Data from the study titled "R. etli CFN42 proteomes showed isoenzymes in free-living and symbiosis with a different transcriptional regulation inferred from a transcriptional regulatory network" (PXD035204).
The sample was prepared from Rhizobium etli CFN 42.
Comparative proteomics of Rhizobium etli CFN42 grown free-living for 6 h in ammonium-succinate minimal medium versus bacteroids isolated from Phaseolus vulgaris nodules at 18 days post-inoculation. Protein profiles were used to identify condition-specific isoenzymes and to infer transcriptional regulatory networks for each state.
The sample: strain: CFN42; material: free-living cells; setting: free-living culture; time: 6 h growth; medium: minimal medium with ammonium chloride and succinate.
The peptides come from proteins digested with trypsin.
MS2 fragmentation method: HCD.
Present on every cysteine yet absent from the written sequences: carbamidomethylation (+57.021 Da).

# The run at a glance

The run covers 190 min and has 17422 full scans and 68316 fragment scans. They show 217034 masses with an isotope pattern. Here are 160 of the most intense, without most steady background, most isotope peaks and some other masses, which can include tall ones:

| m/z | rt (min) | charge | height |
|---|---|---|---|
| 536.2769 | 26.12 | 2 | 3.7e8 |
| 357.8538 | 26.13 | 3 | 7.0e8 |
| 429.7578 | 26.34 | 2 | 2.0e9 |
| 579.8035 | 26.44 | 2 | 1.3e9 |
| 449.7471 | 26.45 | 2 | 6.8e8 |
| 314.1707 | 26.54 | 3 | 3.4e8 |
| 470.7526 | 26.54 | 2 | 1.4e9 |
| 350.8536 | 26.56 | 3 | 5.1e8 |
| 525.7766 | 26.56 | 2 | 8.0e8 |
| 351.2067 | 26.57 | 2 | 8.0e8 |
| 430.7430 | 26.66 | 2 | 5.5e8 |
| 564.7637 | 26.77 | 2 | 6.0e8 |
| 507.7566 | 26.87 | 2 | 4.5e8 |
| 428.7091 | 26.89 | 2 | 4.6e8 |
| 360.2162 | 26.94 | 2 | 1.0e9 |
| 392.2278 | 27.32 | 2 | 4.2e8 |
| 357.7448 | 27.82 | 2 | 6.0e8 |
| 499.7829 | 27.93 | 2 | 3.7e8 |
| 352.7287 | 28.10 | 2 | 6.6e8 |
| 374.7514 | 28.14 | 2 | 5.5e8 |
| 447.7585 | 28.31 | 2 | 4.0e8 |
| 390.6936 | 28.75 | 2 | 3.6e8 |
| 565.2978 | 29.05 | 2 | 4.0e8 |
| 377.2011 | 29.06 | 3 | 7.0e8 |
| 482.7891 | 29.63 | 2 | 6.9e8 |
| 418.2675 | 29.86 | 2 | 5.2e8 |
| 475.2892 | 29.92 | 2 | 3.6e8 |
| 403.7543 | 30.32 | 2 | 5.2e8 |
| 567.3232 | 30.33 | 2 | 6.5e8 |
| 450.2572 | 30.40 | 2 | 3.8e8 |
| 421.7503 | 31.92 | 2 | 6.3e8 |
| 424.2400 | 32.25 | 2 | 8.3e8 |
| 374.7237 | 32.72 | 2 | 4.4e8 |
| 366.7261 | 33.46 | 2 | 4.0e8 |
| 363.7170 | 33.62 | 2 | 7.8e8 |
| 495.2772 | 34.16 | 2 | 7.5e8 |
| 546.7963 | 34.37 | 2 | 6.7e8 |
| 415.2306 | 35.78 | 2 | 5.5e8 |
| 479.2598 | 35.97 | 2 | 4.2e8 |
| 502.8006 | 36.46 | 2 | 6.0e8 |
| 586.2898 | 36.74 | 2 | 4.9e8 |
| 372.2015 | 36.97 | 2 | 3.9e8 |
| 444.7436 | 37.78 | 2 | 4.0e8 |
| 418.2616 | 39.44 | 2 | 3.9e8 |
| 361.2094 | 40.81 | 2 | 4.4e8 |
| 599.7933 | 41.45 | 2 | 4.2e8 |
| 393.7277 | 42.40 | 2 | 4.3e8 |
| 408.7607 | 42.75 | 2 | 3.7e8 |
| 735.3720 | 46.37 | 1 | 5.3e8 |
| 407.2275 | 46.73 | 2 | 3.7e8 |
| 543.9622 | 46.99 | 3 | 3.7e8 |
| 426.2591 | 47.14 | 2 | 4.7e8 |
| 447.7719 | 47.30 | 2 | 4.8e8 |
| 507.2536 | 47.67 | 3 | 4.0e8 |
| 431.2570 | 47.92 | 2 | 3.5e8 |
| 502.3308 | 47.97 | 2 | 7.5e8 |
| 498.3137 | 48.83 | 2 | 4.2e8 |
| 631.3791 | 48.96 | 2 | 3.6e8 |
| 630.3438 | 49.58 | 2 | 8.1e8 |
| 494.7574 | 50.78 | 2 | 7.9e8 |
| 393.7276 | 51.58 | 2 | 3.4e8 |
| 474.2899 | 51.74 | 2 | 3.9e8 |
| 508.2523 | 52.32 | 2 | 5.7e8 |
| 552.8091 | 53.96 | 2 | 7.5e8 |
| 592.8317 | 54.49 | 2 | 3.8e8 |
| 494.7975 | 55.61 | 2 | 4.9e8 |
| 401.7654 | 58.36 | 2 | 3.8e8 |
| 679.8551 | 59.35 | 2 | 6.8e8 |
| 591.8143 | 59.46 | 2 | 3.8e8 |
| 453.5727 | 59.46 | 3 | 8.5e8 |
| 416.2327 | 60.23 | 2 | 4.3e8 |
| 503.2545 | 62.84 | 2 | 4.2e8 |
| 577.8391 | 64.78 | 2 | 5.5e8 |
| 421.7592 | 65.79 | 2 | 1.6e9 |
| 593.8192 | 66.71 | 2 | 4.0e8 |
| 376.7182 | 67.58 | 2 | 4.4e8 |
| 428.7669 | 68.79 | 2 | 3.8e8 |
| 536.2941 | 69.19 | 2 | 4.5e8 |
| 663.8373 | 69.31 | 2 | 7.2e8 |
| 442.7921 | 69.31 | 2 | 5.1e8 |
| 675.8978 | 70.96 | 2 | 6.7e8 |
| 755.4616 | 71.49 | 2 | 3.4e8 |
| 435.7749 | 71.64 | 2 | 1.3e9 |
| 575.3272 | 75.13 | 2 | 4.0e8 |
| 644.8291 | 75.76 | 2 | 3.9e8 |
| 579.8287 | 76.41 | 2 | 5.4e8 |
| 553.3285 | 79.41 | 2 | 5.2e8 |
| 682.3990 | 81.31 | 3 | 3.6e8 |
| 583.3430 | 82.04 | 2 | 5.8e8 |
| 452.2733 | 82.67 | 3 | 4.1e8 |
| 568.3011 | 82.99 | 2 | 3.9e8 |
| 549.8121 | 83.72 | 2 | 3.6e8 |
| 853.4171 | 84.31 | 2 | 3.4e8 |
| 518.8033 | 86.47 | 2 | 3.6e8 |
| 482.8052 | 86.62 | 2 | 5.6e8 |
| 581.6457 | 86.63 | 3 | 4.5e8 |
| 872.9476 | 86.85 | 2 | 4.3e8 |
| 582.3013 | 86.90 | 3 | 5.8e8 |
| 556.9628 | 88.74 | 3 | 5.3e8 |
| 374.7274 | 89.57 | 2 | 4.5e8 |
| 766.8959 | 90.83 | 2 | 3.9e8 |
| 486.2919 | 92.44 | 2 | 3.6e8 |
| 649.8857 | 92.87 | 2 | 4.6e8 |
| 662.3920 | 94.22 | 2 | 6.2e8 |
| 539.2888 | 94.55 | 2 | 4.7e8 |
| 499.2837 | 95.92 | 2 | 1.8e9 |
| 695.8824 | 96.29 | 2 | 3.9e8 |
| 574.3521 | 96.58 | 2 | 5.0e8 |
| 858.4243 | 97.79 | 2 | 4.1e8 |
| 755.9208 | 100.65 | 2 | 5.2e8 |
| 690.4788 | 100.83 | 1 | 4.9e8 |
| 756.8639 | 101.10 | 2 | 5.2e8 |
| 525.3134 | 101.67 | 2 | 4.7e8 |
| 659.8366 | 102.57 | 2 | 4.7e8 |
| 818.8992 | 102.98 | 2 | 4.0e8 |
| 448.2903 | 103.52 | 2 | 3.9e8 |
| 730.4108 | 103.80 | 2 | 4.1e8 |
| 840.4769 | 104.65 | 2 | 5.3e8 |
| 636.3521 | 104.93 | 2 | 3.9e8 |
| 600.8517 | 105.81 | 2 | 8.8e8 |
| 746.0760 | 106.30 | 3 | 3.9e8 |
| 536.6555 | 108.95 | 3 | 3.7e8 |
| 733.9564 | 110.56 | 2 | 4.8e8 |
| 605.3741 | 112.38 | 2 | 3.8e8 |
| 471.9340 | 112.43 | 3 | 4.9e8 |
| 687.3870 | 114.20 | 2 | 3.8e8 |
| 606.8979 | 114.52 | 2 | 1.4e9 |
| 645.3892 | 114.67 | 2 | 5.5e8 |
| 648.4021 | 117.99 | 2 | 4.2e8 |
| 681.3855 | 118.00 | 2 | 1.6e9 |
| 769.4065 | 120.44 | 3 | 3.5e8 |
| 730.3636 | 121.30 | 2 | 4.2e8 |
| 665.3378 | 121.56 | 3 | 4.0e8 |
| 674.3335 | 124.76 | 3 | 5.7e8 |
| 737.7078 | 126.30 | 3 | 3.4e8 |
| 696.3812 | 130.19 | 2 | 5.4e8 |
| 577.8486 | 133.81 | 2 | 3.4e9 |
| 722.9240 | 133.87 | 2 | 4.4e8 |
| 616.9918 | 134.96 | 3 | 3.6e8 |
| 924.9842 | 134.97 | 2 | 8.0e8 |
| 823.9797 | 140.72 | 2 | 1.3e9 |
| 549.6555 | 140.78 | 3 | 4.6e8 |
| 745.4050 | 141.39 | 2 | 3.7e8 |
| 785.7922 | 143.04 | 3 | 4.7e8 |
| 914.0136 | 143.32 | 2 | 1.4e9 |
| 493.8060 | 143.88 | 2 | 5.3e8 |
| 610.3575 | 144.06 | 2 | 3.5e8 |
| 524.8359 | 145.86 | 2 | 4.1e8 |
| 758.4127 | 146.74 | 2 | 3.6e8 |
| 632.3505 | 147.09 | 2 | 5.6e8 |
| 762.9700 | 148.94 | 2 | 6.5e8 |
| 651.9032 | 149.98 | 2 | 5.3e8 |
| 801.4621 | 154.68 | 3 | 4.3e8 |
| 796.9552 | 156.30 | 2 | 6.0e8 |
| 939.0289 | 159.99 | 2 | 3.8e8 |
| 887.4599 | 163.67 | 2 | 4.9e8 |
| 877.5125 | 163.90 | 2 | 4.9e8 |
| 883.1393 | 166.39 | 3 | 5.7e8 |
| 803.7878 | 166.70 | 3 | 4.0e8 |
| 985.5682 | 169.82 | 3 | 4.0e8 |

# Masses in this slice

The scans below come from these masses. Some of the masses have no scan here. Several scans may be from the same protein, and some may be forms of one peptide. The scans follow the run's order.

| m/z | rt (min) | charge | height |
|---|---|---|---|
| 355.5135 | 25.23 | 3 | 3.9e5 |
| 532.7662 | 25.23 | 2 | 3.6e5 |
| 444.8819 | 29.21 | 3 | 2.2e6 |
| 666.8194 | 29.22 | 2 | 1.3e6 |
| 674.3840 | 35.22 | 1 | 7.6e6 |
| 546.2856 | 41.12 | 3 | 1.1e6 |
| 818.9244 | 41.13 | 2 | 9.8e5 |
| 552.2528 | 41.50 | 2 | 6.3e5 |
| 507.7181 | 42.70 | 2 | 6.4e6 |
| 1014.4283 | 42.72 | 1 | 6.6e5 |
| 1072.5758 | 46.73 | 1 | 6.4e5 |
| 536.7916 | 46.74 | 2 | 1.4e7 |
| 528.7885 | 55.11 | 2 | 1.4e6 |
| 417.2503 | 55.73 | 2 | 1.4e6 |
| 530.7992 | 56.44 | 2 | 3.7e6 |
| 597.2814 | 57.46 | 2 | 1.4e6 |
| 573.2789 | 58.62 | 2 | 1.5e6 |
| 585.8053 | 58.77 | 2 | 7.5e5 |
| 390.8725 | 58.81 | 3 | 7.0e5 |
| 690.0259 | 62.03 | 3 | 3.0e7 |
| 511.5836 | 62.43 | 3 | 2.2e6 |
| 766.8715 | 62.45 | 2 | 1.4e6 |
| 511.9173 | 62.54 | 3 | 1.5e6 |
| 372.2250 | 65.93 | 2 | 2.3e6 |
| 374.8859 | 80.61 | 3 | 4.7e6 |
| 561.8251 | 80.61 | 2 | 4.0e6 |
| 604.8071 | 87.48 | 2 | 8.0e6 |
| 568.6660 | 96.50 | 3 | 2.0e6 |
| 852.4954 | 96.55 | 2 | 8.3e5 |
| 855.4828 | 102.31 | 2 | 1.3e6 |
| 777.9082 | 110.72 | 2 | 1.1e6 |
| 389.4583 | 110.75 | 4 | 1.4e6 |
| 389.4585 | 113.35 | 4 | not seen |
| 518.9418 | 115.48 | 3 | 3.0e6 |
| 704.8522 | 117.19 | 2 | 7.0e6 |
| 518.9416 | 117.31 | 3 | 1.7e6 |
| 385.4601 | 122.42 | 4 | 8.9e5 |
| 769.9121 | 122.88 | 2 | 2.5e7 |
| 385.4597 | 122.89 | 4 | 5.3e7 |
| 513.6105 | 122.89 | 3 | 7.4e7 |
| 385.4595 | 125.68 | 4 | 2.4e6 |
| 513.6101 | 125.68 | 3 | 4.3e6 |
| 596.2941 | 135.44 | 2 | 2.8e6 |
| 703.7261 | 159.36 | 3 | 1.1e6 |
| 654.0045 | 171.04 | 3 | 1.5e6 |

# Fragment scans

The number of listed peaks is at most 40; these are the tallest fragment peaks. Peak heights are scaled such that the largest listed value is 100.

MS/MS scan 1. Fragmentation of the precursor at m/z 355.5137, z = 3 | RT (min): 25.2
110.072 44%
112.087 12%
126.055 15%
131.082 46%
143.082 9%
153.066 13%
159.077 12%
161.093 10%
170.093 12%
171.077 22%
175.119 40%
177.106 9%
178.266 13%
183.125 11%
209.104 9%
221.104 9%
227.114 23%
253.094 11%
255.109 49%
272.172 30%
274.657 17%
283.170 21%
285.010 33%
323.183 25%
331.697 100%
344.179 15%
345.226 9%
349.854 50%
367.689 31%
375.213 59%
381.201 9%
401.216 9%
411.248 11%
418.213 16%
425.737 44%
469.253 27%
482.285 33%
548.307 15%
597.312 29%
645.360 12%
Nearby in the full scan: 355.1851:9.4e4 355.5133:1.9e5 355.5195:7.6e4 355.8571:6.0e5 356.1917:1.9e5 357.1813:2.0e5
Ions assigned:
- y1, 175.119
- y3, 345.226
- y4, 482.285
- y5, 597.312
- y6(2+), 367.689
- y7(2+), 418.213
- b2, 159.077
- a2, 131.082
- H immonium, 110.072
- R-NH3 immonium, 112.087
Likeliest peptide: SAATHDHAVR
Probability correct: 0.98

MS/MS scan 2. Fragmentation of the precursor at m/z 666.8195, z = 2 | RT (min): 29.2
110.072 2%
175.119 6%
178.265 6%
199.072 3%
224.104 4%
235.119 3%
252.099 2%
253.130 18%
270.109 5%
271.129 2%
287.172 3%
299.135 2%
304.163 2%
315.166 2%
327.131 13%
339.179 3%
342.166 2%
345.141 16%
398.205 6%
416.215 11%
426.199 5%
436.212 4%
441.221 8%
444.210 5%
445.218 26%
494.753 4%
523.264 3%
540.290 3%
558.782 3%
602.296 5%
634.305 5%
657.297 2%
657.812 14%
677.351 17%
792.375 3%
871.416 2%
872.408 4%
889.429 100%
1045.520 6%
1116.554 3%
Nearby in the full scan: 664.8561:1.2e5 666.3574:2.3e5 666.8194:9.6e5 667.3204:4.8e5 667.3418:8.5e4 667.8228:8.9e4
Ions assigned:
- y1, 175.119
- y2, 304.163
- y3, 441.221
- y4, 540.290
- y5, 677.351
- y6, 792.375
- y7, 889.429
- y7(2+), 445.218
- y8(2+), 494.753
- y9, 1045.520
- y9(2+), 523.264
- y10, 1116.554
- y10(2+), 558.782
- y11(2+), 602.296
- b4, 345.141
- b5, 444.210
- y7-H2O, 871.416
- y7-NH3, 872.408
- y7-H2O(2+), 436.212
- b2-H2O, 199.072
- b3-H2O, 270.109
- b4-H2O, 327.131
- b5-H2O, 426.199
- a5, 416.215
- precursor-H2O(2+), 657.812
- SAGV internal, 315.166
- H immonium, 110.072
Likeliest peptide: ESAGVPDHVHER
Probability correct: 0.99

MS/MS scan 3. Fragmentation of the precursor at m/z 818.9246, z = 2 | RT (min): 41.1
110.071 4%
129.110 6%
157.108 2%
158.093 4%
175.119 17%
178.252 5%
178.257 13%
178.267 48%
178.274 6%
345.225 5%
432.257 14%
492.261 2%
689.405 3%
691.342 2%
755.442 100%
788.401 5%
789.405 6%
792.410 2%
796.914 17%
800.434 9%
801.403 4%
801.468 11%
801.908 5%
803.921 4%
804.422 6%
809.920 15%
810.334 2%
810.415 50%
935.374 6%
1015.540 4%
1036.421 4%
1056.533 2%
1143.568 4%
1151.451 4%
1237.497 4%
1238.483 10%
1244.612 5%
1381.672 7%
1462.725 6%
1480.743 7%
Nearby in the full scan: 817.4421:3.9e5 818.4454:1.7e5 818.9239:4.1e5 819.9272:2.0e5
Ions assigned:
- y1, 175.119
- y10, 1056.533
- y11, 1143.568
- y12, 1244.612
- y13, 1381.672
- y13(2+), 691.342
- y14, 1480.743
- b9, 1015.540
- b14, 1462.725
- y1-H2O, 157.108
- y1-NH3, 158.093
- y8-NH3, 789.405
- precursor-H2O(2+), 809.920
- precursor-NH3(2+), 810.415
- H immonium, 110.071
Likeliest peptide: RVHTSYSLASTTTGR
Probability correct: 0.99

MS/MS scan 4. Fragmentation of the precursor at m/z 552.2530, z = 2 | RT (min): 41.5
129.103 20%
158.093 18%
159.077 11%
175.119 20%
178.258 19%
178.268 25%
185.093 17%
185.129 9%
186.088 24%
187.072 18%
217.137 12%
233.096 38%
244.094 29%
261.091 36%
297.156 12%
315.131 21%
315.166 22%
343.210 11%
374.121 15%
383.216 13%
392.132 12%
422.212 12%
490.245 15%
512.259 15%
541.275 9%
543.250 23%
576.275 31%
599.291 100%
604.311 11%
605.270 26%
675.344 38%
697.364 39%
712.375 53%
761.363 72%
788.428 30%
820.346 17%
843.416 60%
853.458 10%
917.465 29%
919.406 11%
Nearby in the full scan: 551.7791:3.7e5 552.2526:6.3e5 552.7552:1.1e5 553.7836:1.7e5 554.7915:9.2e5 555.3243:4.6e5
Ions assigned:
- y1, 175.119
- y3, 383.216
- y4, 512.259
- y5, 599.291
- y6, 712.375
- y7, 843.416
- y7(2+), 422.212
- b2, 261.091
- b3, 392.132
- y1-NH3, 158.093
- b3-H2O, 374.121
- a2, 233.096
- precursor-H2O(2+), 543.250
Likeliest peptide: EMMISEHAR
Probability correct: 0.99

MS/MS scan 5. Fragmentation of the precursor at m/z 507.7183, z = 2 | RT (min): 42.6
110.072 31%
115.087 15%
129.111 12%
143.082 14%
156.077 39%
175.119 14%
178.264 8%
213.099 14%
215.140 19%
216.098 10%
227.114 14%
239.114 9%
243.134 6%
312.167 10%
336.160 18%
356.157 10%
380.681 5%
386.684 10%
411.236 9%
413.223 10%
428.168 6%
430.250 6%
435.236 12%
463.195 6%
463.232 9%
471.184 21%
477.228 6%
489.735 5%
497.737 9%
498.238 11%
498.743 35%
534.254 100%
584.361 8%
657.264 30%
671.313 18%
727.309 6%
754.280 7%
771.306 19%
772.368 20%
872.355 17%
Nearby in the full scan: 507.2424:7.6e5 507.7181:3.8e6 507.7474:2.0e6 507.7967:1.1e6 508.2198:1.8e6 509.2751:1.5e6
Ions assigned:
- y1, 156.077
- y2, 227.114
- y3, 356.157
- y4, 471.184
- y5, 657.264
- y6, 771.306
- y7, 872.355
- b2, 143.082
- y6-NH3, 754.280
- y7-NH3(2+), 428.168
- y8-H2O(2+), 463.195
- a2, 115.087
- H immonium, 110.072
Likeliest peptide: AATNWDEAH
Probability correct: 0.99

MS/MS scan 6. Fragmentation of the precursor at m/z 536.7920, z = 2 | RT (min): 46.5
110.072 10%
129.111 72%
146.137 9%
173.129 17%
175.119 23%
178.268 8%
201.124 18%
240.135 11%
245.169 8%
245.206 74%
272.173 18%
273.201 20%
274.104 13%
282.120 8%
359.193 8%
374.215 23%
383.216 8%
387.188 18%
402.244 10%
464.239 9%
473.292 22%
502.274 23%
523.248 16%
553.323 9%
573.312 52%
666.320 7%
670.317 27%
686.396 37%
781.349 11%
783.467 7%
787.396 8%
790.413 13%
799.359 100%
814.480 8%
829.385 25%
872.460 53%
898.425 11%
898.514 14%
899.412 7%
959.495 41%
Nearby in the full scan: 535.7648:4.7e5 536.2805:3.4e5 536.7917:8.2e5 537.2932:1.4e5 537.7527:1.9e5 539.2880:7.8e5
Ions assigned:
- y1, 175.119
- y4, 374.215
- y5, 502.274
- y6, 573.312
- y7, 686.396
- y9, 872.460
- y10, 959.495
- b2, 201.124
- b4, 387.188
- b3-H2O, 240.135
- a2, 173.129
- a4, 359.193
- SGE internal, 274.104
Likeliest peptide: LSGELAQGAAR
Probability correct: 0.99

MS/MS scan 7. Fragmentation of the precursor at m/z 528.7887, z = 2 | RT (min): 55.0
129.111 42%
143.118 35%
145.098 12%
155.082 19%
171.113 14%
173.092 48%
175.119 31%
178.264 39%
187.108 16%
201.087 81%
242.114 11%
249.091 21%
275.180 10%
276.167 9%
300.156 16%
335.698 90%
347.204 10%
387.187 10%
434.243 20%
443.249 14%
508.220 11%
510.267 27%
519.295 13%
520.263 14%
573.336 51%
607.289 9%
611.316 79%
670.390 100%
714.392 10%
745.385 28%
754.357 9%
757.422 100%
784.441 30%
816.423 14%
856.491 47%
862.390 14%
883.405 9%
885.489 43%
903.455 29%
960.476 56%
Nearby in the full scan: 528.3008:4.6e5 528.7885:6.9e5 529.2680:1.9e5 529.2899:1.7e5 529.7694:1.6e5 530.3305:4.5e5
Ions assigned:
- y1, 175.119
- y2, 276.167
- y5, 573.336
- y6, 670.390
- y6(2+), 335.698
- y7, 757.422
- y8, 856.491
- b2, 201.087
- b3, 300.156
- b4, 387.187
- a2, 173.092
- VS internal, 187.108
Likeliest peptide: AEVSPPTVTR
Probability correct: 0.99

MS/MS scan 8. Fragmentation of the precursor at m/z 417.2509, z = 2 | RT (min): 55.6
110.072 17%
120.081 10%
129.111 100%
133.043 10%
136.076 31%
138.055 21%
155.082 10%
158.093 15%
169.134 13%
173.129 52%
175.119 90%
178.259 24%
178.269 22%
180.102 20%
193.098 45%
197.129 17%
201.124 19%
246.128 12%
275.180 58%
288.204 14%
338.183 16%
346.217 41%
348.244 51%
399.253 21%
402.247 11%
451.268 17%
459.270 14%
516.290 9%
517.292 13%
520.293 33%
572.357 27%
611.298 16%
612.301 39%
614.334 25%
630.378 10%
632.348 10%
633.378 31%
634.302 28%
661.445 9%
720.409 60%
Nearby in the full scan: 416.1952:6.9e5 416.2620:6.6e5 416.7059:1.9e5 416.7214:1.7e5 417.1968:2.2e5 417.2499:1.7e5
Ions assigned: none
Likeliest peptide: none found

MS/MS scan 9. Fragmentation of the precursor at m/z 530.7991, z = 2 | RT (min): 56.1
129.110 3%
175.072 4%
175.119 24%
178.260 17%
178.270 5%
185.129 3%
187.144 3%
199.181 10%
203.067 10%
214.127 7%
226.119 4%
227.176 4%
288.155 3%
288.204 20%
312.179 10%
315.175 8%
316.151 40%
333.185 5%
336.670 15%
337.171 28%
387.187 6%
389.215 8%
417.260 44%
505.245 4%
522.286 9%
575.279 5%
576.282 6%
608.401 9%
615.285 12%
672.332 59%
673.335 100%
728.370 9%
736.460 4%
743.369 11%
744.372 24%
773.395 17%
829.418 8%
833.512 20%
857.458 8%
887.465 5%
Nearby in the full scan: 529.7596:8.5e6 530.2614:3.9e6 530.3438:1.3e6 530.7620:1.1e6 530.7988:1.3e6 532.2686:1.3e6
Ions assigned:
- y1, 175.119
- y2, 288.204
- b6, 773.395
- y7-NH3, 887.465
- precursor-NH3(2+), 522.286
Likeliest peptide: RINYPEIR
Probability correct: 0.90
Probably co-isolated: SDLAPADVDR (2+, m/z 529.76): b2 203.067, b3 316.151, b4 387.187, y3 389.215, y5 575.279, y6 672.332, y7 743.369

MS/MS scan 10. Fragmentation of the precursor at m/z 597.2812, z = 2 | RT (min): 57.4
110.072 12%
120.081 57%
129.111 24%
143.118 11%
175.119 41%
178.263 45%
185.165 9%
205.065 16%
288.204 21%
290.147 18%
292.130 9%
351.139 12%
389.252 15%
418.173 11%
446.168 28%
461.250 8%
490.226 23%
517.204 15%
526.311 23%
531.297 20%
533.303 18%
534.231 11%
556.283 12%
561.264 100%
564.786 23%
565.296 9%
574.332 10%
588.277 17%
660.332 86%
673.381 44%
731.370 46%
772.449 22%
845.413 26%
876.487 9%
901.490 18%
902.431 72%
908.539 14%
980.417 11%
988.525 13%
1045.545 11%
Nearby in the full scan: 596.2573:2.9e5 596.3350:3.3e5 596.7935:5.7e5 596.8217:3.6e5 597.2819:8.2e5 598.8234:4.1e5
Ions assigned:
- y1, 175.119
- y2, 290.147
- y4, 490.226
- y5, 561.264
- y6, 660.332
- y7, 731.370
- y8, 845.413
- y9, 902.431
- b3, 292.130
- b6, 534.231
- b5-NH3, 446.168
- b6-NH3, 517.204
- precursor-H2O(2+), 588.277
- F immonium, 120.081
Likeliest peptide: SGFGNAVAAEDR
Probability correct: 0.99

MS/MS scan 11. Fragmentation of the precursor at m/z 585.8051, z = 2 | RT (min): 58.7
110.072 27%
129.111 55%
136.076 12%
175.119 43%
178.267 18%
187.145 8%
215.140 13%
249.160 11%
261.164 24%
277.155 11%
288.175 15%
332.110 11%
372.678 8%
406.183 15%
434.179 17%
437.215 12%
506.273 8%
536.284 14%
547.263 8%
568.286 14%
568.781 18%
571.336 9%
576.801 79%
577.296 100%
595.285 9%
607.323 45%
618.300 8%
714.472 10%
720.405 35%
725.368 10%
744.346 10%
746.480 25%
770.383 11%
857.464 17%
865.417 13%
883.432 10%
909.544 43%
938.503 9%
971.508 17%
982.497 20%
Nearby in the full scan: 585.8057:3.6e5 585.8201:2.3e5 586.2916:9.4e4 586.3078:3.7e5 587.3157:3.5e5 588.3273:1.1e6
Ions assigned:
- y1, 175.119
- y3, 437.215
- y4, 536.284
- y5, 607.323
- y6, 720.405
- y7, 857.464
- y8, 971.508
- b4-NH3, 434.179
- b5-NH3, 547.263
- b6-NH3, 618.300
- precursor-H2O(2+), 576.801
- precursor-NH3(2+), 577.296
- H immonium, 110.072
Likeliest peptide: QANHLAVFDR
Probability correct: 0.99

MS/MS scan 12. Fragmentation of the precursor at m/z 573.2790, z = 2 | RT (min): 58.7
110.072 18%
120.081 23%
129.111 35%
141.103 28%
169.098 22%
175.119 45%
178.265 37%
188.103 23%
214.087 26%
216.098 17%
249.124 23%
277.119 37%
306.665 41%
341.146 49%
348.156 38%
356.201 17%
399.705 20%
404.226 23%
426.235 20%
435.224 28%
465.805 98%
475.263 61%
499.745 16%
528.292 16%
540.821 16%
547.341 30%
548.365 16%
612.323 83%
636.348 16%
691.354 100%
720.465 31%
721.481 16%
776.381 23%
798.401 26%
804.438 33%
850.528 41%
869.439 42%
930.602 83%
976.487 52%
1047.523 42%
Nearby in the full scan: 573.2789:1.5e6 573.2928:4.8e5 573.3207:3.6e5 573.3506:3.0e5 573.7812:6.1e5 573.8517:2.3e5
Ions assigned:
- y1, 175.119
- y4, 404.226
- y5, 475.263
- y6, 612.323
- y6(2+), 306.665
- y7, 798.401
- y7(2+), 399.705
- y8, 869.439
- y8(2+), 435.224
- y9(2+), 499.745
- b2, 277.119
- b3, 348.156
- a2, 249.124
- H immonium, 110.072
- F immonium, 120.081
Likeliest peptide: FEAWHAATGR
Probability correct: 0.99

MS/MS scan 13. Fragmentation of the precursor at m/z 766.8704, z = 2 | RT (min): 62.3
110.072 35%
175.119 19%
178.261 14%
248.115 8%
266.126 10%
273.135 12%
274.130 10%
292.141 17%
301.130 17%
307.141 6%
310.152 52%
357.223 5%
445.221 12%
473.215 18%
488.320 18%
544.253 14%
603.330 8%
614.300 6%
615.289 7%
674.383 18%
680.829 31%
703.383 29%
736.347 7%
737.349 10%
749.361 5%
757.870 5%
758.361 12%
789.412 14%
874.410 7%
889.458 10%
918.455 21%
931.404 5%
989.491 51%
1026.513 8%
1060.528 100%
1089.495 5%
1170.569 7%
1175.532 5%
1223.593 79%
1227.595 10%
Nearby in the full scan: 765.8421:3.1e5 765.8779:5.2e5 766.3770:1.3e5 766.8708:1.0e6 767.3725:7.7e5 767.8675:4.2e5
Ions assigned:
- y1, 175.119
- y4, 488.320
- y6, 674.383
- y7, 789.412
- y8, 918.455
- y9, 989.491
- y10, 1060.528
- y11, 1223.593
- y12(2+), 680.829
- b3, 310.152
- b4, 473.215
- b5, 544.253
- b6, 615.289
- b3-H2O, 292.141
- a4, 445.221
- precursor-H2O(2+), 757.870
- precursor-NH3(2+), 758.361
- HY-CO internal, 273.135
- HY internal, 301.130
- H immonium, 110.072
Likeliest peptide: ATHYAAEDADVTLR
Probability correct: 0.99

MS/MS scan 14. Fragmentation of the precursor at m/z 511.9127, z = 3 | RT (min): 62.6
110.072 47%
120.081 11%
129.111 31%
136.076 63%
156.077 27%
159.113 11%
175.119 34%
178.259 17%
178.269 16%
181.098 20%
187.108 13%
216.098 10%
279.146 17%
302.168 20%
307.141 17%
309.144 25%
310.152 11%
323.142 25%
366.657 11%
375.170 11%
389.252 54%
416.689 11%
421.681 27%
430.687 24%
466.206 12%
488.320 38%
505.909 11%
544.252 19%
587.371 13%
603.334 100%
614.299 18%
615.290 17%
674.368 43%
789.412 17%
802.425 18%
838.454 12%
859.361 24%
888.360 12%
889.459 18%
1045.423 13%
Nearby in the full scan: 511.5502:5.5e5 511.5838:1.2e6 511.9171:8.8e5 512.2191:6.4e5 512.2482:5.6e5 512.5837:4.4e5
Ions assigned:
- y1, 175.119
- y3, 389.252
- y4, 488.320
- y7, 789.412
- b3, 310.152
- b5, 544.252
- b6, 615.290
- b8, 859.361
- b10, 1045.423
- precursor-NH3(3+), 505.909
- H immonium, 110.072
- Y immonium, 136.076
Likeliest peptide: ATHYAAEDADVTLR selected as M+1
Probability correct: 0.90

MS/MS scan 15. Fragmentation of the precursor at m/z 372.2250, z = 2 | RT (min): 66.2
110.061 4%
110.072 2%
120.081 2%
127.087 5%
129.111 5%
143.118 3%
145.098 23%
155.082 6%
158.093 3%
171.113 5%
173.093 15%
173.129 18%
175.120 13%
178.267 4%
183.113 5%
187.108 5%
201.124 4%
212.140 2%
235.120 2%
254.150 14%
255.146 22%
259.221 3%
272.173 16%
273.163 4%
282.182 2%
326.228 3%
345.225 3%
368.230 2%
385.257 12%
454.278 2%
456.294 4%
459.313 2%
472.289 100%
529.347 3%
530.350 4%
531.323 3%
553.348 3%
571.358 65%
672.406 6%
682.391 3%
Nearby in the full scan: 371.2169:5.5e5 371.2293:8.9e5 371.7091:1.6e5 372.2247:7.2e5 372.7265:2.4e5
Ions assigned:
- y1, 175.120
- y2, 272.173
- y3, 385.257
- y4, 472.289
- b2, 201.124
- y1-NH3, 158.093
- y2-NH3, 255.146
- y3-NH3, 368.230
- y4-H2O, 454.278
- b2-H2O, 183.113
- b3-H2O, 254.150
- a2, 173.129
Likeliest peptide: LSASLPR
Probability correct: 0.98

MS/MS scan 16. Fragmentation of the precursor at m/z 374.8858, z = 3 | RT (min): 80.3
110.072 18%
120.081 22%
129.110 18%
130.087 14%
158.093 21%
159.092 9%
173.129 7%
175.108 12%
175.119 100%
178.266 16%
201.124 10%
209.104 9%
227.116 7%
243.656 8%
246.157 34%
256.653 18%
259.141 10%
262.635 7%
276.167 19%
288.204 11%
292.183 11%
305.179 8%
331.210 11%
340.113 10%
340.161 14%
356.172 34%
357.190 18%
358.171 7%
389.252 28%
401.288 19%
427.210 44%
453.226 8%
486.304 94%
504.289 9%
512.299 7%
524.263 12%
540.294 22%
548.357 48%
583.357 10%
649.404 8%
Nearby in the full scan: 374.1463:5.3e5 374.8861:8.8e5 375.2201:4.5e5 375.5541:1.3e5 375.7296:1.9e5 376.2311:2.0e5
Ions assigned:
- y1, 175.119
- y2, 276.167
- y3, 389.252
- y4, 486.304
- y4(2+), 243.656
- y5, 583.357
- y5(2+), 292.183
- b3, 356.172
- b4, 427.210
- b5, 540.294
- y1-NH3, 158.093
- y2-NH3, 259.141
- a5, 512.299
- HA internal, 209.104
- H immonium, 110.072
- F immonium, 120.081
Likeliest peptide: AFHALPPLTR
Probability correct: 0.99

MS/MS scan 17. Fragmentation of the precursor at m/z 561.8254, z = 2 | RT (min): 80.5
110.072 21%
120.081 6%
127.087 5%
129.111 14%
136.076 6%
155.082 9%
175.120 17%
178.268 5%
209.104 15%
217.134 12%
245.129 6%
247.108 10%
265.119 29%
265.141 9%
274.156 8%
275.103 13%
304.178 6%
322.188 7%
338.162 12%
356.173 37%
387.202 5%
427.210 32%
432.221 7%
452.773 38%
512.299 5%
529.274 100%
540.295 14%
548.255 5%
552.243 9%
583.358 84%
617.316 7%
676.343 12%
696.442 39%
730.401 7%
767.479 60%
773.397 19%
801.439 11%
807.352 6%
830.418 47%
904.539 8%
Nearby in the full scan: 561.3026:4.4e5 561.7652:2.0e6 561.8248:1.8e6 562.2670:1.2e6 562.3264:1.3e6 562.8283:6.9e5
Same neutral mass as scan 16, in a different charge state and at about the same time. Shared peaks include scan 16's b3, b4, b5, y1 and y5.
Ions assigned:
- y1, 175.120
- y5, 583.358
- y6, 696.442
- y7, 767.479
- y8, 904.539
- y8(2+), 452.773
- b3, 356.173
- b4, 427.210
- b5, 540.295
- b3-H2O, 338.162
- a5, 512.299
- HA internal, 209.104
- HAL internal, 322.188
- H immonium, 110.072
- F immonium, 120.081
Likeliest peptide: AFHALPPLTR
Probability correct: 0.99

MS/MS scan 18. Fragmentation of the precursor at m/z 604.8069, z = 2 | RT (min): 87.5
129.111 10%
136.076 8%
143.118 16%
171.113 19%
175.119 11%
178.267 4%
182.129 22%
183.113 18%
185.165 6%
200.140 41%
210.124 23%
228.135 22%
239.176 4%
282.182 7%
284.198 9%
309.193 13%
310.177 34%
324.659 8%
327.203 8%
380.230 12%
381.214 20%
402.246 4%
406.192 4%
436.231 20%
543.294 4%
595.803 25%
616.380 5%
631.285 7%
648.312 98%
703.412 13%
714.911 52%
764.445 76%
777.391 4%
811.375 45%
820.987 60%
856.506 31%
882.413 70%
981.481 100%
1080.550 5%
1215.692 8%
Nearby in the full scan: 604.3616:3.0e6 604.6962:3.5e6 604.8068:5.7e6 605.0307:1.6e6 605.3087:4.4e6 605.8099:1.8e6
Ions assigned:
- y1, 175.119
- y3, 436.231
- y5, 648.312
- y5(2+), 324.659
- y6, 811.375
- y6(2+), 406.192
- y7, 882.413
- y8, 981.481
- y9, 1080.550
- b2, 228.135
- b3, 327.203
- y5-NH3, 631.285
- b2-H2O, 210.124
- b3-H2O, 309.193
- b3-NH3, 310.177
- b4-H2O, 380.230
- b4-NH3, 381.214
- b5-H2O, 543.294
- a2, 200.140
- precursor-H2O(2+), 595.803
- VA-CO internal, 143.118
- VA internal, 171.113
- Y immonium, 136.076
Likeliest peptide: QVVAYPDNFR
Probability correct: 0.99

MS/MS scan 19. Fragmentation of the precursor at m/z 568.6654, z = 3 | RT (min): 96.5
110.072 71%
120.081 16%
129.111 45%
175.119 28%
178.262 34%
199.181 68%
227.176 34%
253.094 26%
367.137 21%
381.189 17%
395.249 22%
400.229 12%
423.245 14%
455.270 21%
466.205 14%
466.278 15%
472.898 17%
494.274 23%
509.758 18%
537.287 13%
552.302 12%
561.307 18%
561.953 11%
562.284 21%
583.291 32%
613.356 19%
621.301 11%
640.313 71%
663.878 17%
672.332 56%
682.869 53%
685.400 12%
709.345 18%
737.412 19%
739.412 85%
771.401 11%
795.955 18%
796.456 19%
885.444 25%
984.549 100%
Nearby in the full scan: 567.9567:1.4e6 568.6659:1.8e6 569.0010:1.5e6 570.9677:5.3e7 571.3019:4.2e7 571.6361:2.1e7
Ions assigned:
- y1, 175.119
- y6, 685.400
- y9, 984.549
- y10(2+), 561.307
- y13(2+), 682.869
- y14(2+), 739.412
- y15(2+), 795.955
- b2, 227.176
- y10-H2O(2+), 552.302
- a2, 199.181
- SGVH internal, 381.189
- H immonium, 110.072
- y15(2+)+i, 796.456
Likeliest peptide: LLISGVHPTTTPAQIR
Probability correct: 0.90

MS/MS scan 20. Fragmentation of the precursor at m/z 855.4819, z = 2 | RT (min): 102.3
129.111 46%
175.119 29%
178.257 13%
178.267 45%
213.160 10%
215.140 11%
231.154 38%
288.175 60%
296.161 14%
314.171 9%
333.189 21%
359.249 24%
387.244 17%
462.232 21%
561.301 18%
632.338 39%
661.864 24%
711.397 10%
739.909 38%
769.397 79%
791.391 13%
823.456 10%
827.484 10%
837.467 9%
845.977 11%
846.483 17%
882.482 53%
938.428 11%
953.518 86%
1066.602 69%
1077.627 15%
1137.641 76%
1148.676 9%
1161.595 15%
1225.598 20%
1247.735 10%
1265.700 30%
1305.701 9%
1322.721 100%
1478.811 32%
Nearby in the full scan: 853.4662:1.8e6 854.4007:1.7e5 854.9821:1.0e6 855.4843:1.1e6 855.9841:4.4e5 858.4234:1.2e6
Ions assigned: none
Likeliest peptide: unidentified

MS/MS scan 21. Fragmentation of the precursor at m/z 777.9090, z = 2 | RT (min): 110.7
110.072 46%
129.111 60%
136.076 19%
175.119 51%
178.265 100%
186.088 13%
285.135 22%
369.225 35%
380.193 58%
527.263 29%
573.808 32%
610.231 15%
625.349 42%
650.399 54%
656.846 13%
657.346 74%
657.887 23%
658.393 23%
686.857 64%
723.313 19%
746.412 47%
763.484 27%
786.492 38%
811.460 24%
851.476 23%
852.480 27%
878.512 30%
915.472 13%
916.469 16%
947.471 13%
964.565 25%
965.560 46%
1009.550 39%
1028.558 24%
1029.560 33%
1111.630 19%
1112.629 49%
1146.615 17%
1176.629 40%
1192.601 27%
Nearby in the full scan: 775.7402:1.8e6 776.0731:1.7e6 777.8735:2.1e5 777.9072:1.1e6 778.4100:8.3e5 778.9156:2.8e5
Ions assigned:
- y1, 175.119
- y7, 915.472
- y8, 1028.558
- y10(2+), 656.846
- b3, 380.193
- b4, 527.263
- y7-CH4SO, 851.476
- y8-CH4SO, 964.565
- y9-CH4SO, 1111.630
- H immonium, 110.072
Likeliest peptide: LEHFIM(ox)ELTHLR
Probability correct: 0.90

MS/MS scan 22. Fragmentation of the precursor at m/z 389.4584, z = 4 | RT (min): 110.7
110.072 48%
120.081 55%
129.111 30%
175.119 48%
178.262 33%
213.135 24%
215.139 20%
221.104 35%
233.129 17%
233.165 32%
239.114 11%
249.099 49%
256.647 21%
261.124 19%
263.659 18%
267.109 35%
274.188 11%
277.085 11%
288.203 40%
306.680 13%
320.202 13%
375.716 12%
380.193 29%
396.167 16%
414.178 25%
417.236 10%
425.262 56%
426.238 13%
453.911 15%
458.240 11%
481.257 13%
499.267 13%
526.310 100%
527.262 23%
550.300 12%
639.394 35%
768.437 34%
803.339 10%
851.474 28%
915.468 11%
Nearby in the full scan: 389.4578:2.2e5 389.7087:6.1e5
The same neutral mass as scan 21, in a different charge state and at about the same time. The peaks in common include that scan's b3, b4, y1 and y7.
Ions assigned:
- y1, 175.119
- y2, 288.203
- y3, 425.262
- y3(2+), 213.135
- y4, 526.310
- y4(2+), 263.659
- y5, 639.394
- y5(2+), 320.202
- y6, 768.437
- y7, 915.468
- y7(2+), 458.240
- b3, 380.193
- b4, 527.262
- y6-H2O(2+), 375.716
- y7-CH4SO, 851.474
- y7-CH4SO(2+), 426.238
- a2, 215.139
- a4, 499.267
- TH-H2O internal, 221.104
- TH internal, 239.114
- EH-H2O internal, 249.099
- EH internal, 267.109
- M(ox)E internal, 277.085
- EHF-H2O internal, 396.167
- EHF internal, 414.178
- H immonium, 110.072
- F immonium, 120.081
Likeliest peptide: LEHFIM(ox)ELTHLR
Probability correct: 0.99

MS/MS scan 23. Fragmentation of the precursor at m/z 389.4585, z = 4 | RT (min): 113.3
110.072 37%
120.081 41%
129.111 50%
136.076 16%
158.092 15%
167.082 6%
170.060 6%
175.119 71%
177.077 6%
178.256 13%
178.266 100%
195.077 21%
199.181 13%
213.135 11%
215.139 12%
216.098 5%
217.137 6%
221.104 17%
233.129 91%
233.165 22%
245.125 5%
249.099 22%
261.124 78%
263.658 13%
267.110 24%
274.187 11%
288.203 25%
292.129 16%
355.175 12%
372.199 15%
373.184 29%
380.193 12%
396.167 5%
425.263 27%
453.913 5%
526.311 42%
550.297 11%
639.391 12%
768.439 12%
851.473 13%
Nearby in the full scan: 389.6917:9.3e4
The same precursor as scan 22, but 3 min later. The peaks in common include scan 22's y1, y2, y3, y3(2+), y4, y4(2+), y5 and y6.
Ions assigned:
- y1, 175.119
- y2, 288.203
- y3, 425.263
- y3(2+), 213.135
- y4, 526.311
- y4(2+), 263.658
- y5, 639.391
- y6, 768.439
- b3, 380.193
- y1-NH3, 158.092
- y7-CH4SO, 851.473
- a2, 215.139
- H immonium, 110.072
- F immonium, 120.081
Likeliest peptide: LEHFIM(ox)ELTHLR
Probability correct: 0.99

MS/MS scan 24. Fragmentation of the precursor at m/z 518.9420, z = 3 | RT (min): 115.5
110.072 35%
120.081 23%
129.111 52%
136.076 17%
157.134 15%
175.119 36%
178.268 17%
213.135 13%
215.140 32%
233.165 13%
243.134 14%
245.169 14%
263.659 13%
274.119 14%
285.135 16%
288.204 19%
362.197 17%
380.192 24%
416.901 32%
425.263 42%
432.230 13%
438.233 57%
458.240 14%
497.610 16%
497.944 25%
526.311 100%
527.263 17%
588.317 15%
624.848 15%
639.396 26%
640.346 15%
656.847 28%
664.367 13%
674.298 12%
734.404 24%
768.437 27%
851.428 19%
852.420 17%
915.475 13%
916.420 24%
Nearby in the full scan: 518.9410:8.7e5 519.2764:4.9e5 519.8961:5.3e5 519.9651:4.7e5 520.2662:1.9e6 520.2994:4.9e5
The same neutral mass as scan 22, in a different charge state, but 5 min later. Recurring here: scan 22's y3, y3(2+), y4, y4(2+), y5, y6, y7 and y7(2+).
Ions assigned:
- y1, 175.119
- y2, 288.204
- y3, 425.263
- y3(2+), 213.135
- y4, 526.311
- y4(2+), 263.659
- y5, 639.396
- y6, 768.437
- y7, 915.475
- y7(2+), 458.240
- y9(2+), 588.317
- y10(2+), 656.847
- y10(3+), 438.233
- b2, 243.134
- b3, 380.192
- b4, 527.263
- b5, 640.346
- b7, 916.420
- y10-CH4SO(2+), 624.848
- a2, 215.140
- precursor-CH4SO(3+), 497.610
- HF internal, 285.135
- H immonium, 110.072
- F immonium, 120.081
- precursor-CH4SO(3+)+i, 497.944
Likeliest peptide: LEHFIM(ox)ELTHLR
Probability correct: 0.99

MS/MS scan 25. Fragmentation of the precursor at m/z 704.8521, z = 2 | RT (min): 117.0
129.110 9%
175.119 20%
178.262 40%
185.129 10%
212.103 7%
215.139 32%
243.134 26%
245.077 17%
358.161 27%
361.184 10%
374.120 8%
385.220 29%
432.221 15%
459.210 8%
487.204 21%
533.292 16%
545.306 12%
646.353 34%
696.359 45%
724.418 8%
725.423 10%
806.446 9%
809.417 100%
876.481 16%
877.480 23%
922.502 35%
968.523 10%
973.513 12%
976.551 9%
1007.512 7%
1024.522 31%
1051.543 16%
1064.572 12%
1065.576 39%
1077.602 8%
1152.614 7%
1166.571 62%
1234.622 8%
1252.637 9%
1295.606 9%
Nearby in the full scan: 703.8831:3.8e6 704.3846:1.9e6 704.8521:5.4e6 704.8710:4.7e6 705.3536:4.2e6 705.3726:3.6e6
Ions assigned:
- y1, 175.119
- y3, 361.184
- y4, 432.221
- y5, 545.306
- y6, 646.353
- y7, 809.417
- y8, 922.502
- y9, 1051.543
- y10, 1166.571
- y11, 1295.606
- b2, 243.134
- b3, 358.161
- b4, 487.204
- a2, 215.139
- a4, 459.210
- LA internal, 185.129
- ED internal, 245.077
- EDE internal, 374.120
Likeliest peptide: LEDEIYTLAGER
Probability correct: 0.99
Probably co-isolated: RLDFLAQEFNR (2+, m/z 704.87): b3 385.220, b8 973.513, y8 1024.522, b10 1234.622, y10 1252.637

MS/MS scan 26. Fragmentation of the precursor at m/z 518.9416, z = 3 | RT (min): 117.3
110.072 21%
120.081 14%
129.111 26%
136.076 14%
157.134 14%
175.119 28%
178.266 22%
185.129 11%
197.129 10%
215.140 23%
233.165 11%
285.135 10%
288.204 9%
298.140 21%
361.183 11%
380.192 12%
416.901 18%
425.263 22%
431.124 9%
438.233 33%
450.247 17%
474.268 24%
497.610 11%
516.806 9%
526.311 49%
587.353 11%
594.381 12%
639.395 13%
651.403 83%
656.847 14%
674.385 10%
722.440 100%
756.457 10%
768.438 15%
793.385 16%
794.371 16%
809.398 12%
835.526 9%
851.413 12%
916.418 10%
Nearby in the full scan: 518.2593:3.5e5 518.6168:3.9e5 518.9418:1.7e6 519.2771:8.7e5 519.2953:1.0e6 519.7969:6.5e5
Same neutral mass as scan 21, in a different charge state, but 7 min later. Recurring here: that scan's b3, y1 and y10(2+).
Ions assigned:
- y1, 175.119
- y2, 288.204
- y3, 425.263
- y4, 526.311
- y5, 639.395
- y6, 768.438
- y10(2+), 656.847
- y10(3+), 438.233
- b3, 380.192
- b7, 916.418
- a2, 215.140
- precursor-CH4SO(3+), 497.610
- H immonium, 110.072
- F immonium, 120.081
Likeliest peptide: LEHFIM(ox)ELTHLR
Probability correct: 0.99

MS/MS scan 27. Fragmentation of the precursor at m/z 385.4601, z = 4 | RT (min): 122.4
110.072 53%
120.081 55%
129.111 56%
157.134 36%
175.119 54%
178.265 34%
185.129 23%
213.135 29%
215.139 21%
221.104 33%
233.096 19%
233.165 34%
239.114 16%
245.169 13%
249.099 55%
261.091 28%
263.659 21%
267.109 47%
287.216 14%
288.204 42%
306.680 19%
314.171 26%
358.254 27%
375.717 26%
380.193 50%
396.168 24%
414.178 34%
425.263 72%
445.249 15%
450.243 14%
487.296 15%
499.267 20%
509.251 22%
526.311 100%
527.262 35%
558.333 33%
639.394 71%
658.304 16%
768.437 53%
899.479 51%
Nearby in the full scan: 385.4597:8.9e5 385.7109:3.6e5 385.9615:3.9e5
Relative to scan 26, the neutral mass is about 15.99 Da lighter. Recurring here: that scan's b3, y1, y2, y3, y4, y5 and y6.
Ions assigned:
- y1, 175.119
- y2, 288.204
- y3, 425.263
- y3(2+), 213.135
- y4, 526.311
- y4(2+), 263.659
- y5, 639.394
- y6, 768.437
- y7, 899.479
- y7(2+), 450.243
- b3, 380.193
- b4, 527.262
- y6-H2O(2+), 375.717
- b4-H2O, 509.251
- a2, 215.139
- a4, 499.267
- TH-H2O internal, 221.104
- ME-CO internal, 233.096
- TH internal, 239.114
- EH-H2O internal, 249.099
- ME internal, 261.091
- EH internal, 267.109
- EHF-H2O internal, 396.168
- EHF internal, 414.178
- H immonium, 110.072
- F immonium, 120.081
Likeliest peptide: LEHFIMELTHLR
Probability correct: 0.99

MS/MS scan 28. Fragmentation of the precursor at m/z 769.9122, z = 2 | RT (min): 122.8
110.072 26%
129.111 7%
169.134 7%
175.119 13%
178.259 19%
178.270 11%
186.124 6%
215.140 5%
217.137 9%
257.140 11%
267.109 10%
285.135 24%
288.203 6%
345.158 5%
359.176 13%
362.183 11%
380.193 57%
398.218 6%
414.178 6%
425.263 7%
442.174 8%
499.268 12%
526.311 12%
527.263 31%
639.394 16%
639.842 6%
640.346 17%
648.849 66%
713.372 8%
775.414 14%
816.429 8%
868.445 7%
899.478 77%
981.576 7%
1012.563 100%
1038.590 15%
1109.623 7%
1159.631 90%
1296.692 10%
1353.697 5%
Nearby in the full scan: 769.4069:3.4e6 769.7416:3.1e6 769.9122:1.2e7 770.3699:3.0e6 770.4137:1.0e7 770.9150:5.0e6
Same neutral mass as scan 27, in a different charge state and at about the same time. The peaks in common include scan 27's b3, b4, y1, y2, y3, y4, y5 and y7.
Ions assigned:
- y1, 175.119
- y2, 288.203
- y3, 425.263
- y4, 526.311
- y5, 639.394
- y7, 899.478
- y8, 1012.563
- y9, 1159.631
- y10, 1296.692
- y10(2+), 648.849
- y11(2+), 713.372
- b3, 380.193
- b4, 527.263
- b5, 640.346
- y10-H2O(2+), 639.842
- b3-H2O, 362.183
- a2, 215.140
- a4, 499.268
- HF-CO internal, 257.140
- EH internal, 267.109
- HF internal, 285.135
- HFI internal, 398.218
- EHF internal, 414.178
- H immonium, 110.072
Likeliest peptide: LEHFIMELTHLR
Probability correct: 0.99

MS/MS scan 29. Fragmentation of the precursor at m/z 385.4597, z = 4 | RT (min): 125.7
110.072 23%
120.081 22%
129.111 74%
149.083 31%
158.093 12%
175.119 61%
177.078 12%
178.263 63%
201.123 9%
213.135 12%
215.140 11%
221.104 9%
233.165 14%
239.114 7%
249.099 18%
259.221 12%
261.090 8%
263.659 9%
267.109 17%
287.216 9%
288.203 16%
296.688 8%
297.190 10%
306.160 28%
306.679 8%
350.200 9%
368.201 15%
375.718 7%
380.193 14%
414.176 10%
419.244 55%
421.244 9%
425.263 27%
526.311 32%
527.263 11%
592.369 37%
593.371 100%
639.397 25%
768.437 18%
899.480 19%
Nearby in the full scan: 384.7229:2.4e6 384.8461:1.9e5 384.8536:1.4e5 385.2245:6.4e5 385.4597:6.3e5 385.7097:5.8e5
Same neutral mass as scan 28, in a different charge state, but 3 min later. The peaks in common include scan 28's b3, b4, y1, y2, y3, y4, y5 and y7.
Ions assigned:
- y1, 175.119
- y2, 288.203
- y3, 425.263
- y3(2+), 213.135
- y4, 526.311
- y4(2+), 263.659
- y5, 639.397
- y6, 768.437
- y7, 899.480
- b3, 380.193
- b4, 527.263
- y1-NH3, 158.093
- y6-H2O(2+), 375.718
- a2, 215.140
- EHF internal, 414.176
- H immonium, 110.072
- F immonium, 120.081
Likeliest peptide: LEHFIMELTHLR
Probability correct: 0.99

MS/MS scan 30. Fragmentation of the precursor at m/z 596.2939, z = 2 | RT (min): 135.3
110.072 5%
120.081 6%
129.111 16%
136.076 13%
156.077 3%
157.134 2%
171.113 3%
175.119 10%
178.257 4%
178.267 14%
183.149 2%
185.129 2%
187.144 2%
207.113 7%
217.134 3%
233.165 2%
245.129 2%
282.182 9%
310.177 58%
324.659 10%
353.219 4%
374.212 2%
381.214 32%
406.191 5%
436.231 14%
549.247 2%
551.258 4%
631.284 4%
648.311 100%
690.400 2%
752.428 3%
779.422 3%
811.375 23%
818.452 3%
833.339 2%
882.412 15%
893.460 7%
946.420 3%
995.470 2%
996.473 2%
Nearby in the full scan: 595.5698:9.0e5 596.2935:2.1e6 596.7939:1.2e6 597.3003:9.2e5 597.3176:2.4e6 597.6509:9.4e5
Relative to scan 18, the neutral mass is about 17.03 Da lighter. Shared peaks include scan 18's y1, y3, y5, y5(2+), y6, y6(2+) and y7. Moved by the same mass: scan 18's b3 to 310.177.
Ions assigned:
- y1, 175.119
- y3, 436.231
- y4, 551.258
- y5, 648.311
- y5(2+), 324.659
- y6, 811.375
- y6(2+), 406.191
- y7, 882.412
- b3, 310.177
- b4, 381.214
- y5-NH3, 631.284
- a3, 282.182
- a4, 353.219
- VA internal, 171.113
- F immonium, 120.081
- Y immonium, 136.076
Likeliest peptide: (pyro)-QVVAYPDNFR
Probability correct: 0.99

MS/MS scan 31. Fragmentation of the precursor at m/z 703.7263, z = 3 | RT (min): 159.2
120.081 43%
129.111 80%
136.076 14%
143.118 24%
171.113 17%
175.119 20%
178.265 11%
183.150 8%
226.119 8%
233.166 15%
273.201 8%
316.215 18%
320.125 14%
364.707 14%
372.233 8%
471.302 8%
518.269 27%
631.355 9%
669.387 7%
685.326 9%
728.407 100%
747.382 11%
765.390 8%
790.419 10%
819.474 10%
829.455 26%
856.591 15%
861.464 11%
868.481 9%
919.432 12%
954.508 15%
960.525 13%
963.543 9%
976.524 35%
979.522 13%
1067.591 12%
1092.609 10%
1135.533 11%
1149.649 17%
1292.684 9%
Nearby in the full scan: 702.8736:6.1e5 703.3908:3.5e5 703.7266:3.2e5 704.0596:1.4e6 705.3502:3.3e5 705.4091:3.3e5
Ions assigned: none
Likeliest peptide: unassigned

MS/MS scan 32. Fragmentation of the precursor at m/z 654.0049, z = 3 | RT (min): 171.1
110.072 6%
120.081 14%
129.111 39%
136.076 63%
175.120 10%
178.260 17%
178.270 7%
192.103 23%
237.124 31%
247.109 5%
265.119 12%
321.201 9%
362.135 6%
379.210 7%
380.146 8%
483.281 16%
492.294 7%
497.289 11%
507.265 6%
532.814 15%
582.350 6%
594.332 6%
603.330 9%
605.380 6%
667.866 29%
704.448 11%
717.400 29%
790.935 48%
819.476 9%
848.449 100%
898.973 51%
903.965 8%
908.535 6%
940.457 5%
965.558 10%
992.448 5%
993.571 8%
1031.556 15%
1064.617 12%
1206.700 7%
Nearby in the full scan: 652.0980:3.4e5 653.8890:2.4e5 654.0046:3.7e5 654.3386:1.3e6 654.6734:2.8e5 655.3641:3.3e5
Ions assigned:
- y1, 175.120
- y3, 379.210
- y4, 492.294
- y5, 605.380
- y6, 704.448
- y7, 819.476
- y9, 1031.556
- y10(2+), 594.332
- y11(2+), 667.866
- y12(2+), 717.400
- y13(2+), 790.935
- y14(2+), 848.449
- y15(2+), 898.973
- b2, 265.119
- b3, 380.146
- b2-H2O, 247.109
- b3-H2O, 362.135
- a2, 237.124
- F immonium, 120.081
- Y immonium, 136.076
Likeliest peptide: YTDFVFRPDDVLLFGR
Probability correct: 0.99

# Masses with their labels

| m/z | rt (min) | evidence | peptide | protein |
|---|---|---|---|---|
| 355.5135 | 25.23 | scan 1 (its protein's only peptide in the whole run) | SAATHDHAVR | comF (rests on one peptide) |
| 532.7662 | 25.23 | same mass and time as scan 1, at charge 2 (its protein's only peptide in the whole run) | SAATHDHAVR | comF (rests on one peptide) |
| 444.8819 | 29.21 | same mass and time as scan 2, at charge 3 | ESAGVPDHVHER | trmL |
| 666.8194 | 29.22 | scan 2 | ESAGVPDHVHER | trmL |
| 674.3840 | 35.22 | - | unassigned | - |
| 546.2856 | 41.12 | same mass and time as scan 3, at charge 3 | RVHTSYSLASTTTGR | polA |
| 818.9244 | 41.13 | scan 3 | RVHTSYSLASTTTGR | polA |
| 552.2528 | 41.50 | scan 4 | EMMISEHAR | Probable transcriptional regulator protein, IclR family (Q2JZW6) |
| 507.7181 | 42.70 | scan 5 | AATNWDEAH | polA |
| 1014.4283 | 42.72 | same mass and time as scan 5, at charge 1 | AATNWDEAH | polA |
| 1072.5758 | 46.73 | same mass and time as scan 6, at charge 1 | LSGELAQGAAR | polA |
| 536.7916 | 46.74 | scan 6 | LSGELAQGAAR | polA |
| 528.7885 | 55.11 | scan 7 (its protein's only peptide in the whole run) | AEVSPPTVTR | Probable transcriptional regulator protein (Q2K126) (rests on one peptide) |
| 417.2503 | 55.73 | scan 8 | unassigned | - |
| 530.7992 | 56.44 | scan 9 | RINYPEIR | polA |
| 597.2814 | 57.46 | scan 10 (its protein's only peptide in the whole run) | SGFGNAVAAEDR | glcE (rests on one peptide) |
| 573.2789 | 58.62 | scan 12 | FEAWHAATGR | trmL |
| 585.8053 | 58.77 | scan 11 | QANHLAVFDR | Probable transcriptional regulator protein, IclR family (Q2JZW6) |
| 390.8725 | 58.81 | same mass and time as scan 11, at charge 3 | QANHLAVFDR | Probable transcriptional regulator protein, IclR family (Q2JZW6) |
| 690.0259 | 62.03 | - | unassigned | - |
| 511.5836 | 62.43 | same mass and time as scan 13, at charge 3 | ATHYAAEDADVTLR | polA |
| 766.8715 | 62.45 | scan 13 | ATHYAAEDADVTLR | polA |
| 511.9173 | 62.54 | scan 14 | ATHYAAEDADVTLR selected as M+1 | polA |
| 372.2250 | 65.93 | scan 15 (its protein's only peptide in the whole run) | LSASLPR | repC-3 (rests on one peptide) |
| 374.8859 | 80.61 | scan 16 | AFHALPPLTR | polA |
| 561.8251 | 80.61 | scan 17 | AFHALPPLTR | polA |
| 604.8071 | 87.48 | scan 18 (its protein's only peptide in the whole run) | QVVAYPDNFR | Probable NADH-ubiquinone oxidoreductase protein (Q2K911) (rests on one peptide) |
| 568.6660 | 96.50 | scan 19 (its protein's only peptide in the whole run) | LLISGVHPTTTPAQIR | Hypothetical conserved protein (Q2K3N4) (rests on one peptide) |
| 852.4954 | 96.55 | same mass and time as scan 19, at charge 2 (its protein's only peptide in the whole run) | LLISGVHPTTTPAQIR | Hypothetical conserved protein (Q2K3N4) (rests on one peptide) |
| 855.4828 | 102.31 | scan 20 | unassigned | - |
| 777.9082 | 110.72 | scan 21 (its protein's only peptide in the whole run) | LEHFIM(ox)ELTHLR | atpC (rests on one peptide) |
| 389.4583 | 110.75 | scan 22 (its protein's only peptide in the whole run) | LEHFIM(ox)ELTHLR | atpC (rests on one peptide) |
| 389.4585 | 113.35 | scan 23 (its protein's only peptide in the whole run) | LEHFIM(ox)ELTHLR | atpC (rests on one peptide) |
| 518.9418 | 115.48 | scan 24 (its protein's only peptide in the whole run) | LEHFIM(ox)ELTHLR | atpC (rests on one peptide) |
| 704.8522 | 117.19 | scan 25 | LEDEIYTLAGER | polA |
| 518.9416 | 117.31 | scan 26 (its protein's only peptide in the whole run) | LEHFIM(ox)ELTHLR | atpC (rests on one peptide) |
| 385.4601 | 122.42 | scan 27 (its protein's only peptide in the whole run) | LEHFIMELTHLR | atpC (rests on one peptide) |
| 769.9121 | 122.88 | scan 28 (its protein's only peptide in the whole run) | LEHFIMELTHLR | atpC (rests on one peptide) |
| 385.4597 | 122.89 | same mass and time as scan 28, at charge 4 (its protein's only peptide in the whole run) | LEHFIMELTHLR | atpC (rests on one peptide) |
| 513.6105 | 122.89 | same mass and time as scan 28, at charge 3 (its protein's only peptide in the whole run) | LEHFIMELTHLR | atpC (rests on one peptide) |
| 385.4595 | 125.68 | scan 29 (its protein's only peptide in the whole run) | LEHFIMELTHLR | atpC (rests on one peptide) |
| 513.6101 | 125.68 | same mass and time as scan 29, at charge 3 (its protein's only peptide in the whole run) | LEHFIMELTHLR | atpC (rests on one peptide) |
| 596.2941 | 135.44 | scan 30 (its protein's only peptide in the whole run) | (pyro)-QVVAYPDNFR | Probable NADH-ubiquinone oxidoreductase protein (Q2K911) (rests on one peptide) |
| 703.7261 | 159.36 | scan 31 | unassigned | - |
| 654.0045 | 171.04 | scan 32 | YTDFVFRPDDVLLFGR | trmL |

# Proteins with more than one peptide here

- Scans 2, 12 and 32: 3 peptides of tRNA (cytidine(34)-2'-O)-methyltransferase (trmL, Q2K5S6). These scans cover residues 68-77 and 90-117 of its 153 residues.
- Scans 3, 5, 6, 9, 13, 14, 16, 17 and 25: 7 peptides of DNA polymerase I (polA, Q2KDW0). These scans cover residues 19-28, 559-572, 619-641, 719-733, 887-894 and 991-999 of its 999 residues.
- Scans 4 and 11: 2 peptides of Probable transcriptional regulator protein, IclR family (RHE_PE00432, Q2JZW6). These scans cover residues 104-113 and 159-167 of its 261 residues.